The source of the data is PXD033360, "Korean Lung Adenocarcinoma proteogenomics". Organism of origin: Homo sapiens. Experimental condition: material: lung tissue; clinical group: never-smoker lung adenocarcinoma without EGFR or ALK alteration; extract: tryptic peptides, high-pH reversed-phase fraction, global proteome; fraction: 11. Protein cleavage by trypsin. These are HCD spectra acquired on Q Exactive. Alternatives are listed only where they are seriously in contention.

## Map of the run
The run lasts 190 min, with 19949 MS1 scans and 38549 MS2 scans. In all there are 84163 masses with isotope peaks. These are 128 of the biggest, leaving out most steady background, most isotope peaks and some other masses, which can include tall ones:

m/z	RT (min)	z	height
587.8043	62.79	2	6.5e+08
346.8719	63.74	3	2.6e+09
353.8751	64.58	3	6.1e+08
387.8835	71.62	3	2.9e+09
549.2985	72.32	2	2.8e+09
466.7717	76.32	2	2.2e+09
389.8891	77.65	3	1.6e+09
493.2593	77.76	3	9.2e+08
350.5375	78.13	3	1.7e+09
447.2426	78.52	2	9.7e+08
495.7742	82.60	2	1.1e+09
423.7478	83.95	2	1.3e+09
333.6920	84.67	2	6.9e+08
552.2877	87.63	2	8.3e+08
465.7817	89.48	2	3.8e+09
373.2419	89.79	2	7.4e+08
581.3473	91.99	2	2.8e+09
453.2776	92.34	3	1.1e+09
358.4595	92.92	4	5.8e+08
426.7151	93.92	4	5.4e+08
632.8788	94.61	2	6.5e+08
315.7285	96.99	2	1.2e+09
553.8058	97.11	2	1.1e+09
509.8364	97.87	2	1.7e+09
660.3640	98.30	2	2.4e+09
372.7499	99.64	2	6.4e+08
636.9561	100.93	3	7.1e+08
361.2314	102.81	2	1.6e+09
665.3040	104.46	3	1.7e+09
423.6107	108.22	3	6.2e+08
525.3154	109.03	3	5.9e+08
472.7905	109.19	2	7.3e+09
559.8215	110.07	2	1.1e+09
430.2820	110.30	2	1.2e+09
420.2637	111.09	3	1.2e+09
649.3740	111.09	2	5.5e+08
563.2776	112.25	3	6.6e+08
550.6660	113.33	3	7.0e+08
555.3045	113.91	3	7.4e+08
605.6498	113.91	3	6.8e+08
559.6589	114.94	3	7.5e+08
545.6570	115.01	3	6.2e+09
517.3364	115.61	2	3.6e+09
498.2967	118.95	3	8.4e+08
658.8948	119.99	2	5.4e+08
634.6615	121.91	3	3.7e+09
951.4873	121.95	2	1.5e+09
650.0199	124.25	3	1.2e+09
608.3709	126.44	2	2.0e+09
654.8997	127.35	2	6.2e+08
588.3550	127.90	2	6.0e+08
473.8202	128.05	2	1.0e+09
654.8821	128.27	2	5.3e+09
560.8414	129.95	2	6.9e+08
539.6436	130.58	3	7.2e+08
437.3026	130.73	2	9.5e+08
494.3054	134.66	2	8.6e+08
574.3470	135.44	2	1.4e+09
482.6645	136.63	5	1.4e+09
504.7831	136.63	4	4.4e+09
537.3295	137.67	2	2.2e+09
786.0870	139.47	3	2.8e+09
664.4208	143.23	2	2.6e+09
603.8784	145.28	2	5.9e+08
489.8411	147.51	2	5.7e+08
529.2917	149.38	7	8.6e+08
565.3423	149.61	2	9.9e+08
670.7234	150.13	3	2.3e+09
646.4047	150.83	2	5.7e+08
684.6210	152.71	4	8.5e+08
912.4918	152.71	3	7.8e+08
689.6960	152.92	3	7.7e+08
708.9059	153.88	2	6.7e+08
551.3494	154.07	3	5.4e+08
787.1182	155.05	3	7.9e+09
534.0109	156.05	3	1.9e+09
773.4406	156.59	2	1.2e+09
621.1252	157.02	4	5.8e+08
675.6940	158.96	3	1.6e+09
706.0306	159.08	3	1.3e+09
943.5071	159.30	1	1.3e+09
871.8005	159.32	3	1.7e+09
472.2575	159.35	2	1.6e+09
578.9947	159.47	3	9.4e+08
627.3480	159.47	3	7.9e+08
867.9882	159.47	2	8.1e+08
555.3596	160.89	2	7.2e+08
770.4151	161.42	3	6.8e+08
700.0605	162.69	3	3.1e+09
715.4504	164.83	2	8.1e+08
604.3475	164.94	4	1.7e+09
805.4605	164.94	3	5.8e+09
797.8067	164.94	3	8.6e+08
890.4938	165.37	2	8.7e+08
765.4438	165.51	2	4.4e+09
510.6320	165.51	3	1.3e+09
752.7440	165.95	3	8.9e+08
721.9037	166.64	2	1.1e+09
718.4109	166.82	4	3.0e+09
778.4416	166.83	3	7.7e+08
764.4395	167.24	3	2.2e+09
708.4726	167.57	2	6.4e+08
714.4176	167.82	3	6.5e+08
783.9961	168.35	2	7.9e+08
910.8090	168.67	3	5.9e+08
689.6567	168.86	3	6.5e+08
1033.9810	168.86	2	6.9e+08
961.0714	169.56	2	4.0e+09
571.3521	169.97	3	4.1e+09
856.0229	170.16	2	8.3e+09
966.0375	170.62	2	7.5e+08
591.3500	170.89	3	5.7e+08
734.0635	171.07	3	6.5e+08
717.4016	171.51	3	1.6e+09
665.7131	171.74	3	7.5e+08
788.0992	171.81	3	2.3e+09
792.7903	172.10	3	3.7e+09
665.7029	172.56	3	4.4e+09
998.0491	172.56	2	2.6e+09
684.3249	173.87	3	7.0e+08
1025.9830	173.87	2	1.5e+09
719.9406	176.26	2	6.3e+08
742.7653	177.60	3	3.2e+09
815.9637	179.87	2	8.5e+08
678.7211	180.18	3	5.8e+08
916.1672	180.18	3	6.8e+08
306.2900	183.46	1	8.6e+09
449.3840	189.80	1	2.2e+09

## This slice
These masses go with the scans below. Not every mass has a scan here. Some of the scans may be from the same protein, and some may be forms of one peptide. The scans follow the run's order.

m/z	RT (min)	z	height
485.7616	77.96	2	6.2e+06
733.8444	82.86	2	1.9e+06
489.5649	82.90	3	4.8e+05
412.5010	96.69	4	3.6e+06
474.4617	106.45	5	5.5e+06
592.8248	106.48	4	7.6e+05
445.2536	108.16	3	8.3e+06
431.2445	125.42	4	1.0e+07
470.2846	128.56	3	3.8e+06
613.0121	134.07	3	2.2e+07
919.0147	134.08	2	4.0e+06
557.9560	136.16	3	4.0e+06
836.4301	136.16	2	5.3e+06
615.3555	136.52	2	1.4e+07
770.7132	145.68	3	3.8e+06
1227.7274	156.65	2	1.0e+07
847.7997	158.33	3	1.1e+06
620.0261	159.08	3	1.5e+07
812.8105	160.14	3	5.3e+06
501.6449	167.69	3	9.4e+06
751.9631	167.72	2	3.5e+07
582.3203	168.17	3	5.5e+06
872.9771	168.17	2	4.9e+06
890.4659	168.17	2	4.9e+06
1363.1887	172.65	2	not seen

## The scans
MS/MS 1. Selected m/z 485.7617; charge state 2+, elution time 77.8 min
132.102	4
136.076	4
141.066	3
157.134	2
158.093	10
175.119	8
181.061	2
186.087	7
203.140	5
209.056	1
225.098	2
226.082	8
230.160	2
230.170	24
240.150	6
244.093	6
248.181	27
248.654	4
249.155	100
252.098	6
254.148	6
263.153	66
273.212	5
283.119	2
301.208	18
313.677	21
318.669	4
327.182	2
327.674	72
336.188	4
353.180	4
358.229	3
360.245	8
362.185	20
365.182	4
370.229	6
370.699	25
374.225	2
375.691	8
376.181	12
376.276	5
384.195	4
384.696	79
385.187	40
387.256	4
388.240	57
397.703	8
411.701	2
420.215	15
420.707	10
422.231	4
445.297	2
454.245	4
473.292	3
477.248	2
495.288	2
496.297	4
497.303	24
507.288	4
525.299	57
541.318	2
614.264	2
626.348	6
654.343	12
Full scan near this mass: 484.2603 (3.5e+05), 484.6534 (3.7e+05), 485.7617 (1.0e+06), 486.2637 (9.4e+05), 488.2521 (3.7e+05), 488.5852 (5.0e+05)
Peak annotations: [(132.102, "y1 +I"), (203.140, "y2 +A"), (301.208, "b1 +[+229.1629]-A"), (388.240, "b2 +S"), (525.299, "b3 +H"), (654.343, "b4 +E"), (327.674, "b4²⁺"), (384.696, "b5²⁺ +N"), (420.215, "b6²⁺ +A"), (370.229, "b2-H2O"), (507.288, "b3-H2O"), (318.669, "b4-H2O²⁺"), (375.691, "b5-H2O²⁺"), (376.181, "b5-NH3²⁺"), (411.701, "b6-NH3²⁺"), (273.212, "a1"), (360.245, "a2"), (497.303, "a3"), (626.348, "a4"), (477.248, "p-NH3²⁺"), (158.093, "int NA-CO"), (186.087, "int NA"), (225.098, "int SH"), (226.082, "int EN-H2O"), (244.093, "int EN"), (230.170, "cleaved tag")]
Likeliest peptide: [+229.1629]-ASHENAI - likely
From: Metal transporter CNNM4 (CNNM4, Q6P4Q7), if the peptide is right

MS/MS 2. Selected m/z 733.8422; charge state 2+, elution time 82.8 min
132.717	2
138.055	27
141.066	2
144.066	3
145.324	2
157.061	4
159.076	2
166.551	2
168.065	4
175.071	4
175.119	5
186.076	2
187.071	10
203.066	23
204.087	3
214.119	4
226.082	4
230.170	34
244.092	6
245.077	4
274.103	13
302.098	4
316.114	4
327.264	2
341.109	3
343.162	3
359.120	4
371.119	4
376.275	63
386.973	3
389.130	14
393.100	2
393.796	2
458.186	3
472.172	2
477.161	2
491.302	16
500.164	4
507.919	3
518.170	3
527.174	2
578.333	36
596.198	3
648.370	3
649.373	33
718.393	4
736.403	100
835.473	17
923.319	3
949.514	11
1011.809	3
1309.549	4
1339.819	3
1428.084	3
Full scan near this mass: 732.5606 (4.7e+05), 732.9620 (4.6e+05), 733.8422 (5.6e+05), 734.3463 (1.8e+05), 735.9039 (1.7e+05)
Peak annotations: [(376.275, "y1 +K[+229.1629]"), (491.302, "y2 +D"), (578.333, "y3 +S"), (649.373, "y4 +A"), (736.403, "y5 +S"), (835.473, "y6 +V"), (949.514, "y7 +N"), (203.066, "b2 +SD"), (274.103, "b3 +A"), (389.130, "b4 +D"), (518.170, "b5 +E"), (718.393, "y5-H2O"), (371.119, "b4-H2O"), (500.164, "b5-H2O"), (175.071, "a2"), (141.066, "int SA-H2O"), (159.076, "int SA"), (187.071, "int DA"), (214.119, "int NV"), (226.082, "int EN-H2O"), (244.092, "int EN"), (245.077, "int DE"), (302.098, "int DAD"), (316.114, "int ADE"), (341.109, "int DEN-H2O"), (343.162, "int ENV"), (359.120, "int DEN"), (458.186, "int DENV"), (230.170, "cleaved tag")]
Likeliest peptide: SDADENVSASDK[+229.1629] - confident
From: DNA repair protein RAD50 (RAD50, Q92878)

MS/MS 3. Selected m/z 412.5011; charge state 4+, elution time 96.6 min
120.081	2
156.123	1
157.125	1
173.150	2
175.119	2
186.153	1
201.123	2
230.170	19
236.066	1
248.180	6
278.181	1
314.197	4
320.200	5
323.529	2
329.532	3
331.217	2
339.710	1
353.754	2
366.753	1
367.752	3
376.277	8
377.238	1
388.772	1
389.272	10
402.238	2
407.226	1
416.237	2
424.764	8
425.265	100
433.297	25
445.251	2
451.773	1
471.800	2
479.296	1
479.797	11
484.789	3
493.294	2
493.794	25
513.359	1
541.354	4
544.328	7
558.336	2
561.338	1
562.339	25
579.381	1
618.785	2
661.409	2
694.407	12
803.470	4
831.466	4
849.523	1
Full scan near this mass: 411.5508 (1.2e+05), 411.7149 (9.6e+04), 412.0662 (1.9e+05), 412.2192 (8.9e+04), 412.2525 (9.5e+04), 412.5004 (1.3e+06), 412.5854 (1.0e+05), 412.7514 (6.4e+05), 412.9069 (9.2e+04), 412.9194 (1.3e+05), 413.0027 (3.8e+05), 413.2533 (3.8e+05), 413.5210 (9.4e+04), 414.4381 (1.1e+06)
Peak annotations: [(376.277, "y1 +K[+229.1629]"), (433.297, "y2 +G"), (562.339, "y3 +E"), (661.409, "y4 +V"), (377.238, "b1 +[+229.1629]-F"), (367.752, "b2²⁺ +K[+229.1629]"), (849.523, "b3 +D"), (425.265, "b3²⁺"), (493.794, "b4²⁺ +H"), (329.532, "b4³⁺"), (544.328, "y3-H2O"), (484.789, "b4-H2O²⁺"), (120.081, "Imm-F"), (230.170, "cleaved tag")]
Likeliest peptide: [+229.1629]-FK[+229.1629]DHVEGK[+229.1629] - confident
From: Puromycin-sensitive aminopeptidase (NPEPPS, P55786)

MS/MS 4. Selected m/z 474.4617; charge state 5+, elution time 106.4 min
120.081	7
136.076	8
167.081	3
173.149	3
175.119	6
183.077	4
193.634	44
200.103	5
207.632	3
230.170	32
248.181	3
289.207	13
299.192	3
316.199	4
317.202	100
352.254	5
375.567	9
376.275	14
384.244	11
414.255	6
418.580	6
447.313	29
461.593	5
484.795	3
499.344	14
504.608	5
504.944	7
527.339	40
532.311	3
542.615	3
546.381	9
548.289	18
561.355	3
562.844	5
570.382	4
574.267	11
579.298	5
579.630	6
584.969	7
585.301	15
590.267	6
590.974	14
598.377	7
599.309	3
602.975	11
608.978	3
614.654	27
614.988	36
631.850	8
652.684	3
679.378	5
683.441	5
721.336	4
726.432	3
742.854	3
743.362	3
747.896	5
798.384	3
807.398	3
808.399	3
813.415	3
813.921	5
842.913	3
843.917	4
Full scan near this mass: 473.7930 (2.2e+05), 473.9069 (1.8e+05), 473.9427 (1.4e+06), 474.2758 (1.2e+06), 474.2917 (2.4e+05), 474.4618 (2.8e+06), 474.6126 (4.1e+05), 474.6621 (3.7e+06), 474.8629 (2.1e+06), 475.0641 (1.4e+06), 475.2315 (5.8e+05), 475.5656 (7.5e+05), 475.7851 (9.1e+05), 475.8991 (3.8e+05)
Peak annotations: [(376.275, "y1 +K[+229.1629]"), (447.313, "y2 +A"), (546.381, "y3 +V"), (683.441, "y4 +H"), (484.795, "y6²⁺ +RE"), (562.844, "y7²⁺ +R"), (375.567, "y7³⁺"), (418.580, "y8³⁺ +E"), (461.593, "y9³⁺ +E"), (504.608, "y10³⁺ +E"), (548.289, "y11³⁺ +M"), (590.974, "y12³⁺ +Q"), (614.654, "y13³⁺ +A"), (317.202, "b1 +[+229.1629]-S"), (414.255, "b2 +P"), (527.339, "b3 +L"), (598.377, "b4 +A"), (726.432, "b5 +Q"), (747.896, "y10-NH3²⁺"), (813.415, "y11-NH3²⁺"), (289.207, "a1"), (499.344, "a3"), (570.382, "a4"), (200.103, "int AQ"), (230.170, "cleaved tag"), (504.944, "y10³⁺ iso1"), (614.988, "y13³⁺ iso1"), (813.921, "y11-NH3²⁺ iso1")]
Likeliest peptide: [+229.1629]-SPLAQMEEERREHVAK[+229.1629] - confident
From: Septin-7 (SEPTIN7, Q16181)

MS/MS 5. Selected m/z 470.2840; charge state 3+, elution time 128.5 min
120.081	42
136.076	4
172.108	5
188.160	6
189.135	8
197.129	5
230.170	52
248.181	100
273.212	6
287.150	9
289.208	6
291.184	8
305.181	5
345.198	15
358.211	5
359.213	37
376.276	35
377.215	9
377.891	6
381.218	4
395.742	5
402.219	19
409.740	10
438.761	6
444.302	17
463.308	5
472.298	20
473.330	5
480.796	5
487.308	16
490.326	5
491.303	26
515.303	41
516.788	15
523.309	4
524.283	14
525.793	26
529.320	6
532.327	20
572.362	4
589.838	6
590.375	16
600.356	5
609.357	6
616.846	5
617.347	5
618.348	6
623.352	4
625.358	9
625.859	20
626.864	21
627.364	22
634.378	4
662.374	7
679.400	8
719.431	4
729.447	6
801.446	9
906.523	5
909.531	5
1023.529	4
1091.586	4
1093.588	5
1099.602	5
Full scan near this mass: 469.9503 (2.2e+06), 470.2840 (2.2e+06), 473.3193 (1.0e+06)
Peak annotations: [(376.276, "y1 +K[+229.1629]"), (491.303, "y2 +D"), (590.375, "y3 +V"), (532.327, "y7²⁺"), (345.198, "b1 +[+229.1629]-D"), (402.219, "b2 +G"), (515.303, "b3 +L"), (662.374, "b4 +F"), (409.740, "b5²⁺ +R"), (516.788, "b7²⁺ +VD"), (572.362, "y3-H2O"), (729.447, "y4-NH3"), (438.761, "y5-NH3²⁺"), (801.446, "b5-NH3"), (487.308, "a3"), (634.378, "a4"), (120.081, "Imm-F"), (230.170, "cleaved tag")]
Likeliest peptide: [+229.1629]-DGLFRVDK[+229.1629] with an M+1 precursor - confident
From: LIM domain-containing protein 1 (LIMD1, Q9UGP4)

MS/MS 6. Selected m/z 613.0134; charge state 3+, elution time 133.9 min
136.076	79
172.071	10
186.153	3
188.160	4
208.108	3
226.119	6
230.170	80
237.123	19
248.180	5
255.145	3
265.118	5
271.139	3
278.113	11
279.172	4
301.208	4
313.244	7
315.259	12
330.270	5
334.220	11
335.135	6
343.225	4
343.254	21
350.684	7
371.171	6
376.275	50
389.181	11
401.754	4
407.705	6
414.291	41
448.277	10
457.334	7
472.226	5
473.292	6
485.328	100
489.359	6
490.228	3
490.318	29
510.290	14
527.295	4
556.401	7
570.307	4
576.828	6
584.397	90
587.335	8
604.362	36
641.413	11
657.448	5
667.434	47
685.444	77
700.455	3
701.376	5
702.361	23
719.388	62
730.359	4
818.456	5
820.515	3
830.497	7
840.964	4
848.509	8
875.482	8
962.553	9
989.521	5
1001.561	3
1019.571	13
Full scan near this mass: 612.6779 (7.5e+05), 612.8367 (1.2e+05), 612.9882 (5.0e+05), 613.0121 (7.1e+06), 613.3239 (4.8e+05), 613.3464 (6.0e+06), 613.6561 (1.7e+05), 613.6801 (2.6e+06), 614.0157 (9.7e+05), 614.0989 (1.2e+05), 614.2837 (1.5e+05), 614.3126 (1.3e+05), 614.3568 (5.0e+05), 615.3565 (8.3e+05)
Peak annotations: [(376.275, "y1 +K[+229.1629]"), (490.318, "y2 +N"), (604.362, "y3 +N"), (719.388, "y4 +D"), (818.456, "y5 +V"), (875.482, "y6 +G"), (989.521, "y7 +N"), (343.254, "b1 +[+229.1629]-L"), (414.291, "b2 +A"), (485.328, "b3 +A"), (584.397, "b4 +V"), (685.444, "b5 +T"), (848.509, "b6 +Y"), (962.553, "b7 +N"), (1019.571, "b8 +G"), (473.292, "y2-NH3"), (587.335, "y3-NH3"), (701.376, "y4-H2O"), (702.361, "y4-NH3"), (667.434, "b5-H2O"), (830.497, "b6-H2O"), (1001.561, "b8-H2O"), (315.259, "a1"), (457.334, "a3"), (556.401, "a4"), (657.448, "a5"), (820.515, "a6"), (172.071, "int NG"), (237.123, "int TY-CO"), (265.118, "int TY"), (271.139, "int NGV"), (278.113, "int YN"), (335.135, "int YNG"), (136.076, "Imm-Y"), (230.170, "cleaved tag")]
Likeliest peptide: [+229.1629]-LAAVTYNGVDNNK[+229.1629] - confident
From: Septin-7 (SEPTIN7, Q16181)

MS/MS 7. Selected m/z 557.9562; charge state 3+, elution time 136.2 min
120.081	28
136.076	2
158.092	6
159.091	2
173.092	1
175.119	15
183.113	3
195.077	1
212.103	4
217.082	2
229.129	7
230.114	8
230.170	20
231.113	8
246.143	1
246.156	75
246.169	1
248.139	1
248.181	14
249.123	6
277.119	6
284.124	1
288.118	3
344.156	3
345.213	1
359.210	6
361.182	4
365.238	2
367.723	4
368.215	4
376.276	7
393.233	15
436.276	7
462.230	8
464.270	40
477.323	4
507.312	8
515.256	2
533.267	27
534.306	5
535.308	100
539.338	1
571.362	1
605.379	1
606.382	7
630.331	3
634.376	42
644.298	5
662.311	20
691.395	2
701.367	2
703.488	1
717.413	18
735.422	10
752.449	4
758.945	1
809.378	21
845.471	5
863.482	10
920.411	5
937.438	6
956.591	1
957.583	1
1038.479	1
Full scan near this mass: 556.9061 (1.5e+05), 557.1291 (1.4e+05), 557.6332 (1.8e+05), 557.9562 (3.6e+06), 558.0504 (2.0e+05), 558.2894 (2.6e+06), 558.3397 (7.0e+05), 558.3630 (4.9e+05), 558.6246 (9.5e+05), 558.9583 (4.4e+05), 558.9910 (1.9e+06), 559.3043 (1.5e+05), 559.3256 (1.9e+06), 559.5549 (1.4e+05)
Peak annotations: [(175.119, "y1 +R"), (246.156, "y2 +A"), (361.182, "y3 +D"), (462.230, "y4 +T"), (533.267, "y5 +A"), (662.311, "y6 +E"), (809.378, "y7 +F"), (937.438, "y8 +Q"), (1038.479, "y9 +T"), (393.233, "b1 +[+229.1629]-Y"), (464.270, "b2 +A"), (535.308, "b3 +A"), (634.376, "b4 +V"), (735.422, "b5 +T"), (863.482, "b6 +Q"), (158.092, "y1-NH3"), (229.129, "y2-NH3"), (344.156, "y3-NH3"), (515.256, "y5-H2O"), (644.298, "y6-H2O"), (920.411, "y8-NH3"), (717.413, "b5-H2O"), (845.471, "b6-H2O"), (365.238, "a1"), (436.276, "a2"), (507.312, "a3"), (606.382, "a4"), (173.092, "int AT"), (212.103, "int TQ-H2O"), (217.082, "int TD"), (230.114, "int TQ"), (249.123, "int FE-CO"), (277.119, "int FE"), (288.118, "int ATD"), (120.081, "Imm-F"), (136.076, "Imm-Y"), (230.170, "cleaved tag")]
Likeliest peptide: [+229.1629]-YAAVTQFEATDAR - confident
From: Puromycin-sensitive aminopeptidase (NPEPPS, P55786) (or a close relative)

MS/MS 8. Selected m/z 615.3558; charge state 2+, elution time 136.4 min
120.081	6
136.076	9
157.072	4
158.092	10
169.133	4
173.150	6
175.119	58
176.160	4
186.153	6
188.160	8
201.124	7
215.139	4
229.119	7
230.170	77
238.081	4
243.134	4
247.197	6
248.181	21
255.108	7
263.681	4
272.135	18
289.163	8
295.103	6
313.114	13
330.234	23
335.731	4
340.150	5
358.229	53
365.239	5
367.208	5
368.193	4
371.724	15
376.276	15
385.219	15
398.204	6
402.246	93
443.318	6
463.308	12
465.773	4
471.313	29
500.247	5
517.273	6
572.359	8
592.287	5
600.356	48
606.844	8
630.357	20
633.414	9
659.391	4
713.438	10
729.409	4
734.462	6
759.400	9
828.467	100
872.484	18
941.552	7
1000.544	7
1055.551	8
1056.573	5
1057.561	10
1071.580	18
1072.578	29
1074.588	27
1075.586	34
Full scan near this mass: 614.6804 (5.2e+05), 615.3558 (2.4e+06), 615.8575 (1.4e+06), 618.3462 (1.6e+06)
Peak annotations: [(175.119, "y1 +R"), (289.163, "y2 +N"), (402.246, "y3 +L"), (517.273, "y4 +D"), (630.357, "y5 +L"), (759.400, "y6 +E"), (872.484, "y7 +I"), (358.229, "b1 +[+229.1629]-Q"), (471.313, "b2 +I"), (600.356, "b3 +E"), (713.438, "b4 +L"), (828.467, "b5 +D"), (941.552, "b6 +L"), (158.092, "y1-NH3"), (272.135, "y2-NH3"), (385.219, "y3-NH3"), (500.247, "y4-NH3"), (330.234, "a1"), (443.318, "a2"), (572.359, "a3"), (606.844, "p-NH3²⁺"), (201.124, "int LD-CO"), (215.139, "int IE-CO"), (229.119, "int LD"), (243.134, "int IE"), (230.170, "cleaved tag")]
Likeliest peptide: [+229.1629]-QIELDLNR - confident
From: TBC1 domain family member 2A (TBC1D2, Q9BYX2)

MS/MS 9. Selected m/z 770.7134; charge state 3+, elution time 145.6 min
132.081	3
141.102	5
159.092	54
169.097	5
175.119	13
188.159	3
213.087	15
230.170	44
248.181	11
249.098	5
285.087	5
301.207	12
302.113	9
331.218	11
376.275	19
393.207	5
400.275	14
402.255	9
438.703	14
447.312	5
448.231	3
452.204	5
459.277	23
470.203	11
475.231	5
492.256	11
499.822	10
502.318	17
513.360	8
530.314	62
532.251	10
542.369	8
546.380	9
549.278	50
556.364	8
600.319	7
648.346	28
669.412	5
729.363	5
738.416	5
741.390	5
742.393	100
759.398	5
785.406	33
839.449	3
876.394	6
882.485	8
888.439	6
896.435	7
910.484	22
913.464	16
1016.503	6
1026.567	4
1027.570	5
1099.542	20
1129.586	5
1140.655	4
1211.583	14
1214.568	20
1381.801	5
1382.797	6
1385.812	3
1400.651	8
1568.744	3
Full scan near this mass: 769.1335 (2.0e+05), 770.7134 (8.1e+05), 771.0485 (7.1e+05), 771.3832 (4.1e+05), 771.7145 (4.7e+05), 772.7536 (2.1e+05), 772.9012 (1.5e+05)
Peak annotations: [(175.119, "y1 +R"), (492.256, "y4 +PGY"), (549.278, "y5 +G"), (648.346, "y6 +V"), (785.406, "y7 +H"), (393.207, "y7²⁺"), (913.464, "y8 +Q"), (1099.542, "y9 +W"), (1214.568, "y10 +D"), (1400.651, "y11 +W"), (1568.744, "y13 +PA"), (331.218, "b1 +[+229.1629]-T"), (402.255, "b2 +A"), (459.277, "b3 +G"), (530.314, "b4 +A"), (742.393, "b6 +PD"), (839.449, "b7 +P"), (910.484, "b8 +A"), (1211.583, "b10 +WD"), (475.231, "y4-NH3"), (532.251, "y5-NH3"), (896.435, "y8-NH3"), (502.318, "a4"), (882.485, "a8"), (141.102, "int AP-CO"), (169.097, "int AP"), (213.087, "int PD"), (302.113, "int WD"), (452.204, "int WQH"), (470.203, "int DPAW"), (159.092, "Imm-W"), (230.170, "cleaved tag")]
Likeliest peptide: [+229.1629]-TAGAPDPAWDWQHVGPGYR - confident
From: Nucleolar protein 3 (NOL3, O60936)

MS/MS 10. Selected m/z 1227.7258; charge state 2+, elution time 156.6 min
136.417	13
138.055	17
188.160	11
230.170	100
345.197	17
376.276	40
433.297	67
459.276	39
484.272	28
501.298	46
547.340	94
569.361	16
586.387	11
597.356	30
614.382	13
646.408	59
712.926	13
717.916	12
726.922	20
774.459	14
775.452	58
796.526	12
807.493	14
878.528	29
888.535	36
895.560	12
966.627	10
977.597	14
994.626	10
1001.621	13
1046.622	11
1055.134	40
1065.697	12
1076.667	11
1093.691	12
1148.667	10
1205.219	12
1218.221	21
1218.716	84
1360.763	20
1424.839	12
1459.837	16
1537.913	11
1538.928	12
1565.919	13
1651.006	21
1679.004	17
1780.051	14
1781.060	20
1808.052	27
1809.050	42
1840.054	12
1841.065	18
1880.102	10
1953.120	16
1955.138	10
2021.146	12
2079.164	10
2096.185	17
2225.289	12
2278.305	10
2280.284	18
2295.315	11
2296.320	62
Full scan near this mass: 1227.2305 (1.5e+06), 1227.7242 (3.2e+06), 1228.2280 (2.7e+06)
Peak annotations: [(376.276, "y1 +K[+229.1629]"), (433.297, "y2 +G"), (547.340, "y3 +N"), (646.408, "y4 +V"), (775.452, "y5 +E"), (888.535, "y6 +I"), (1001.621, "y7 +I"), (1360.763, "y11"), (1459.837, "y12 +V"), (1055.134, "y18²⁺"), (345.197, "b1 +[+229.1629]-D"), (501.298, "b2 +R"), (614.382, "b3 +L"), (895.560, "b6 +PLA"), (994.626, "b7 +V"), (1093.691, "b8 +V"), (726.922, "b12²⁺"), (1565.919, "b13 +I"), (1679.004, "b14 +I"), (1808.052, "b15 +E"), (2021.146, "b17 +VN"), (1046.622, "y18-NH3²⁺"), (484.272, "b2-NH3"), (597.356, "b3-NH3"), (807.493, "b5-NH3"), (878.528, "b6-NH3"), (977.597, "b7-NH3"), (1076.667, "b8-NH3"), (717.916, "b12-H2O²⁺"), (774.459, "b13-H2O²⁺"), (586.387, "a3"), (966.627, "a7"), (1065.697, "a8"), (1651.006, "a14"), (1780.051, "a15"), (1218.221, "p-H2O²⁺"), (1218.716, "p-NH3²⁺"), (230.170, "cleaved tag"), (1781.060, "a15 iso1"), (1809.050, "b15 iso1")]
Likeliest peptide: [+229.1629]-DRLPLAVVGSNTIIEVNGK[+229.1629] with an M+1 precursor - confident
From: Septin-7 (SEPTIN7, Q16181)

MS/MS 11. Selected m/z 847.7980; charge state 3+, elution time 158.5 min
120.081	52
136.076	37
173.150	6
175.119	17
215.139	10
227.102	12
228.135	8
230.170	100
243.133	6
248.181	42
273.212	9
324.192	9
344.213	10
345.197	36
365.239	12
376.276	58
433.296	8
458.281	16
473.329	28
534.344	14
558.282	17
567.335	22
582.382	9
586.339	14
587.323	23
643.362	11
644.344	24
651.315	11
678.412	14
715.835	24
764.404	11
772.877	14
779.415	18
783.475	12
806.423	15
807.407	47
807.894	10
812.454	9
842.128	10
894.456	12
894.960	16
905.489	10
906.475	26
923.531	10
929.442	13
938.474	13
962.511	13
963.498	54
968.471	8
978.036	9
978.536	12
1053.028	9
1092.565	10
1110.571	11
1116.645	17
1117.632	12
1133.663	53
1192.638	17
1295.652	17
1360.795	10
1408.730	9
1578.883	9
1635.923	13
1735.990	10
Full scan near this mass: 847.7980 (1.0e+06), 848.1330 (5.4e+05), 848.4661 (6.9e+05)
Peak annotations: [(376.276, "y1 +K[+229.1629]"), (1133.663, "y7"), (567.335, "y7²⁺"), (1360.795, "y9 +NL"), (1578.883, "y11 +FA"), (1635.923, "y12 +G"), (978.036, "y15²⁺ +GYV"), (345.197, "b1 +[+229.1629]-N[+0.9840]"), (458.281, "b2 +L"), (587.323, "b3 +E"), (644.344, "b4 +G"), (807.407, "b5 +Y"), (906.475, "b6 +V"), (963.498, "b7 +G"), (1110.571, "b8 +F"), (1295.652, "b10 +AN"), (1408.730, "b11 +L"), (678.412, "y3-NH3"), (1116.645, "y7-NH3"), (1092.565, "b8-H2O"), (779.415, "a5"), (842.128, "p-NH3³⁺"), (215.139, "int LE-CO"), (228.135, "int NL"), (243.133, "int LE"), (120.081, "Imm-F"), (136.076, "Imm-Y"), (230.170, "cleaved tag"), (978.536, "y15²⁺ iso1")]
Likeliest peptide: [+229.1629]-N[+0.9840]LEGYVGFANLPNQVYRK[+229.1629] - confident
From: Septin-7 (SEPTIN7, Q16181)

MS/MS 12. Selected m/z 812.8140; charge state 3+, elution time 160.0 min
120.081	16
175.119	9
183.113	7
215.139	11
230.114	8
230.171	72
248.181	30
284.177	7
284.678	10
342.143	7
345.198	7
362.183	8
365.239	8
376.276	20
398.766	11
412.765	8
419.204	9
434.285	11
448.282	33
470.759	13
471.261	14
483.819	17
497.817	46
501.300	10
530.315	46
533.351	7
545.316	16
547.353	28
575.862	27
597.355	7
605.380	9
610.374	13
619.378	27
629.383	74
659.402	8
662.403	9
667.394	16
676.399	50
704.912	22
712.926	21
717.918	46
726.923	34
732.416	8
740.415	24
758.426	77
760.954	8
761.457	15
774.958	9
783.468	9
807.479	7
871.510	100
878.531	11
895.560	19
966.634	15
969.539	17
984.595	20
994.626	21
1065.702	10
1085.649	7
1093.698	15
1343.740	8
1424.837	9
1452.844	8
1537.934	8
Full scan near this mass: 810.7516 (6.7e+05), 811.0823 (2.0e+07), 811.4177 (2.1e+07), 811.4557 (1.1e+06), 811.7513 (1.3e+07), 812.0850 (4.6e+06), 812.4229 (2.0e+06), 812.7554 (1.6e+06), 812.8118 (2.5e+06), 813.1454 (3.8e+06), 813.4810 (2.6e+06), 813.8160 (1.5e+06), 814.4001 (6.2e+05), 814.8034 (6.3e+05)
Peak annotations: [(376.276, "y1 +K[+229.1629]"), (530.315, "y3 +N[-17.0265]G"), (629.383, "y4 +V"), (758.426, "y5 +E"), (871.510, "y6 +I"), (984.595, "y7 +I"), (1085.649, "y8 +T"), (1343.740, "y11 +GSN"), (345.198, "b1 +[+229.1629]-D"), (501.300, "b2 +R"), (412.765, "b5²⁺ +LPL"), (895.560, "b6 +A"), (448.282, "b6²⁺"), (994.626, "b7 +V"), (497.817, "b7²⁺"), (1093.698, "b8 +V"), (547.353, "b8²⁺"), (575.862, "b9²⁺ +G"), (619.378, "b10²⁺ +S"), (676.399, "b11²⁺ +N"), (1452.844, "b12 +T"), (726.923, "b12²⁺"), (783.468, "b13²⁺ +I"), (740.415, "y5-H2O"), (597.355, "b3-NH3"), (878.531, "b6-NH3"), (610.374, "b10-H2O²⁺"), (667.394, "b11-H2O²⁺"), (717.918, "b12-H2O²⁺"), (774.958, "b13-NH3²⁺"), (966.634, "a7"), (1065.702, "a8"), (1424.837, "a12"), (215.139, "int TI"), (230.171, "cleaved tag")]
Likeliest peptide: [+229.1629]-DRLPLAVVGSNTIIEVN[-17.0265]GK[+229.1629] - likely
From: Septin-7 (SEPTIN7, Q16181), if the peptide is right

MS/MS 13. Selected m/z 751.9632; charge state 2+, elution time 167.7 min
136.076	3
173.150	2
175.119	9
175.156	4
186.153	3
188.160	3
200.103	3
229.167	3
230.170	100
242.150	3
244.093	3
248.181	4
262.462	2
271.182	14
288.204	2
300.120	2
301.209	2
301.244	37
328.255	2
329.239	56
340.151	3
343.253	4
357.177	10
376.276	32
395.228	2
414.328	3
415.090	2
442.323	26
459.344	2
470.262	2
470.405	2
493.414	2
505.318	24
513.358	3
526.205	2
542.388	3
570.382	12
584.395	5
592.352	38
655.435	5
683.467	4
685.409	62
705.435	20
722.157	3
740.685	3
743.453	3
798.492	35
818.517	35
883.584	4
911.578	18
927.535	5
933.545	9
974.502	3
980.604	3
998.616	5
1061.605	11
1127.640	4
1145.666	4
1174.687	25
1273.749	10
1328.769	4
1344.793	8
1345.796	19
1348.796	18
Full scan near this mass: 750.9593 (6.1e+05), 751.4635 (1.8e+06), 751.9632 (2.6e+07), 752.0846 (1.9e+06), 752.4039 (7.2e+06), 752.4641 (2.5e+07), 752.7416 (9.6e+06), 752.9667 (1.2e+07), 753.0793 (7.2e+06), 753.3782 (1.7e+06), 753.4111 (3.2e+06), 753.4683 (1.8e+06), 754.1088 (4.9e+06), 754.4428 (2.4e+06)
Peak annotations: [(376.276, "y1 +K[+229.1629]"), (505.318, "y2 +E"), (592.352, "y3 +S"), (705.435, "y4 +L"), (818.517, "y5 +L"), (933.545, "y6 +D"), (1061.605, "y7 +Q"), (1174.687, "y8 +L"), (329.239, "b1 +[+229.1629]-V"), (442.323, "b2 +L"), (570.382, "b3 +Q"), (685.409, "b4 +D"), (798.492, "b5 +L"), (911.578, "b6 +L"), (998.616, "b7 +S"), (980.604, "b7-H2O"), (301.244, "a1"), (414.328, "a2"), (542.388, "a3"), (883.584, "a6"), (743.453, "p-NH3²⁺"), (242.150, "int LQ"), (244.093, "int QD"), (357.177, "int LQD"), (470.262, "int LQDL"), (230.170, "cleaved tag")]
Likeliest peptide: [+229.1629]-VLQDLLSEK[+229.1629] - confident
From: TBC1 domain family member 2A (TBC1D2, Q9BYX2)

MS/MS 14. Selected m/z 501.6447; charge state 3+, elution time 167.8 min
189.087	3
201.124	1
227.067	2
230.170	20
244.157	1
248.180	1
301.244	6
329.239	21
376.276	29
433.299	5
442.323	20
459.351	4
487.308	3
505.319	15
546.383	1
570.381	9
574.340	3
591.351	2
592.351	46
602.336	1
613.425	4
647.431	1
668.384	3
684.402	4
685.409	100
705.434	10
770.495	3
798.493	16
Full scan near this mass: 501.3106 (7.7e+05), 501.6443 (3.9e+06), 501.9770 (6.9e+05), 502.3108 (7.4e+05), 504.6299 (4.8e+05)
The same neutral mass as scan 13, in a different charge state and at about the same time. Shared peaks include that scan's b2, b3, b4, b5, y1, y2, y3 and y4.
Peak annotations: [(376.276, "y1 +K[+229.1629]"), (505.319, "y2 +E"), (592.351, "y3 +S"), (705.434, "y4 +L"), (329.239, "b1 +[+229.1629]-V"), (442.323, "b2 +L"), (570.381, "b3 +Q"), (685.409, "b4 +D"), (798.493, "b5 +L"), (487.308, "y2-H2O"), (244.157, "y2-H2O²⁺"), (574.340, "y3-H2O"), (668.384, "b4-NH3"), (301.244, "a1"), (770.495, "a5"), (201.124, "int LS"), (230.170, "cleaved tag")]
Likeliest peptide: [+229.1629]-VLQDLLSEK[+229.1629] - confident
From: TBC1 domain family member 2A (TBC1D2, Q9BYX2)

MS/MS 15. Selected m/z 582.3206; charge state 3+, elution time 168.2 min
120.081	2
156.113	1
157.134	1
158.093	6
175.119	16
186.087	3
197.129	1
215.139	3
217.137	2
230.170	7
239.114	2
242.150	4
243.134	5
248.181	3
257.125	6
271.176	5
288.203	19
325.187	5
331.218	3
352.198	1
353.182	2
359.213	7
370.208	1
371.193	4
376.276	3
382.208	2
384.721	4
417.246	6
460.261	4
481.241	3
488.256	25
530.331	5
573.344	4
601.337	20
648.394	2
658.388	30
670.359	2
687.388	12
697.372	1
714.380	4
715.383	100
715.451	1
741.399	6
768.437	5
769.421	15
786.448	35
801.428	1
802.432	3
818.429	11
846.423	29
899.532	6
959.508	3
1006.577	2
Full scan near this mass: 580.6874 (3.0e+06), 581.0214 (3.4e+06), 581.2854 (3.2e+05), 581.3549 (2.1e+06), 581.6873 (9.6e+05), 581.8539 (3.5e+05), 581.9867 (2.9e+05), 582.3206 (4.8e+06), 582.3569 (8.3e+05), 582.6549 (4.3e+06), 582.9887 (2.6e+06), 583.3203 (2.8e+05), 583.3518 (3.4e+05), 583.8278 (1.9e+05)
Peak annotations: [(175.119, "y1 +R"), (288.203, "y2 +L"), (417.246, "y3 +E"), (530.331, "y4 +L"), (658.388, "y6 +GA"), (786.448, "y7 +Q"), (899.532, "y8 +I"), (382.208, "y10³⁺ +NM"), (359.213, "b1 +[+229.1629]-E"), (488.256, "b2 +E"), (601.337, "b3 +L"), (715.383, "b4 +N"), (846.423, "b5 +M"), (959.508, "b6 +I"), (158.093, "y1-NH3"), (271.176, "y2-NH3"), (768.437, "y7-H2O"), (769.421, "y7-NH3"), (384.721, "y7-H2O²⁺"), (697.372, "b4-H2O"), (331.218, "a1"), (460.261, "a2"), (573.344, "a3"), (687.388, "a4"), (818.429, "a5"), (186.087, "int QG"), (215.139, "int EL-CO"), (242.150, "int IQ"), (243.134, "int EL"), (257.125, "int QGA"), (370.208, "int IQGA"), (371.193, "int GALE"), (230.170, "cleaved tag")]
Likeliest peptide: [+229.1629]-EELNMIQGALELR - confident
From: Metal transporter CNNM4 (CNNM4, Q6P4Q7)

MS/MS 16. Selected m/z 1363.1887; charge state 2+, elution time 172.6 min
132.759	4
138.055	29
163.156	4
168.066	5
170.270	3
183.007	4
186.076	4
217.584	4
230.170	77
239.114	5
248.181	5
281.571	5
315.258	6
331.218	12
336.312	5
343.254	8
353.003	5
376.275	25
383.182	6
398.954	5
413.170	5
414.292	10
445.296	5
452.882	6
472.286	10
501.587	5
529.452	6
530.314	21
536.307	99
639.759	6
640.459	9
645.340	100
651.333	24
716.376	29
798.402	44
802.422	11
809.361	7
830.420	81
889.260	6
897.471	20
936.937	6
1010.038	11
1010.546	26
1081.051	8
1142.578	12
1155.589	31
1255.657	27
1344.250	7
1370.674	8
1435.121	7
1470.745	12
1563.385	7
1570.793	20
Peak annotations: [(376.275, "y1 +K[+229.1629]"), (536.307, "y2 +C[+57.0215]"), (651.333, "y3 +D"), (798.402, "y4 +F"), (897.471, "y5 +V"), (1142.578, "y8 +SSA"), (1255.657, "y9 +L"), (1370.674, "y10 +D"), (1570.793, "y12 +SI"), (331.218, "b1 +[+229.1629]-T"), (530.314, "b3 +AQ"), (645.340, "b4 +D"), (716.376, "b5 +A"), (830.420, "b6 +N"), (1155.589, "b9 +PLD"), (802.422, "a6"), (230.170, "cleaved tag")]
Likeliest peptide: [+229.1629]-TAQDANPLDSIDLSSAVFDC[+57.0215]K[+229.1629] - confident
From: TBC1 domain family member 2A (TBC1D2, Q9BYX2)

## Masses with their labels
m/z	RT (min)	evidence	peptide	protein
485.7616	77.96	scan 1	[+229.1629]-ASHENAI (uncertain)	CNNM4, if the peptide is right
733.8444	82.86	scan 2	SDADENVSASDK[+229.1629]	RAD50
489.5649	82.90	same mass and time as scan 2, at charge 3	SDADENVSASDK[+229.1629]	RAD50
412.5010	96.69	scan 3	[+229.1629]-FK[+229.1629]DHVEGK[+229.1629]	NPEPPS
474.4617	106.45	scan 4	[+229.1629]-SPLAQMEEERREHVAK[+229.1629]	SEPTIN7
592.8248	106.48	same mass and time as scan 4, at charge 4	[+229.1629]-SPLAQMEEERREHVAK[+229.1629]	SEPTIN7
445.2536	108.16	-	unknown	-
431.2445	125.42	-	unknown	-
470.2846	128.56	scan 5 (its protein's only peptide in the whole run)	[+229.1629]-DGLFRVDK[+229.1629] with an M+1 precursor	LIMD1 (rests on one peptide)
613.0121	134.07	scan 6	[+229.1629]-LAAVTYNGVDNNK[+229.1629]	SEPTIN7
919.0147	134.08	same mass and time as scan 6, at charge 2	[+229.1629]-LAAVTYNGVDNNK[+229.1629]	SEPTIN7
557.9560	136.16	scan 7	[+229.1629]-YAAVTQFEATDAR	NPEPPS (or a close relative)
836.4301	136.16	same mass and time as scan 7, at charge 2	[+229.1629]-YAAVTQFEATDAR	NPEPPS (or a close relative)
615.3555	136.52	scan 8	[+229.1629]-QIELDLNR	TBC1D2
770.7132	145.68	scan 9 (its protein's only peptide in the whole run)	[+229.1629]-TAGAPDPAWDWQHVGPGYR	NOL3 (rests on one peptide)
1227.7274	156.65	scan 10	[+229.1629]-DRLPLAVVGSNTIIEVNGK[+229.1629] with an M+1 precursor	SEPTIN7
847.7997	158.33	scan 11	[+229.1629]-N[+0.9840]LEGYVGFANLPNQVYRK[+229.1629]	SEPTIN7
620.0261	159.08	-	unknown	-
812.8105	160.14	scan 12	[+229.1629]-DRLPLAVVGSNTIIEVN[-17.0265]GK[+229.1629] (uncertain)	SEPTIN7, if the peptide is right
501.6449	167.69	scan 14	[+229.1629]-VLQDLLSEK[+229.1629]	TBC1D2
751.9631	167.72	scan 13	[+229.1629]-VLQDLLSEK[+229.1629]	TBC1D2
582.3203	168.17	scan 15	[+229.1629]-EELNMIQGALELR	CNNM4
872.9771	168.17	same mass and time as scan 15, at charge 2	[+229.1629]-EELNMIQGALELR	CNNM4
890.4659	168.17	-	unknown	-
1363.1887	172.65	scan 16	[+229.1629]-TAQDANPLDSIDLSSAVFDC[+57.0215]K[+229.1629]	TBC1D2

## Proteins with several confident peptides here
- Scans 3 and 7: 2 peptides of Puromycin-sensitive aminopeptidase (NPEPPS, P55786). These scans cover residues 173-185 and 729-736 of its 919 residues. 1 of the peptides could also come from a close relative.
- Scans 4, 6, 10 and 11: 4 peptides of Septin-7 (SEPTIN7, Q16181). These scans cover residues 26-43, 242-260, 314-326 and 334-349 of its 437 residues. Scan 12 may belong here too.
- Scans 8, 13, 14 and 16: 3 peptides of TBC1 domain family member 2A (TBC1D2, Q9BYX2). These scans cover residues 83-103, 669-676 and 762-770 of its 928 residues.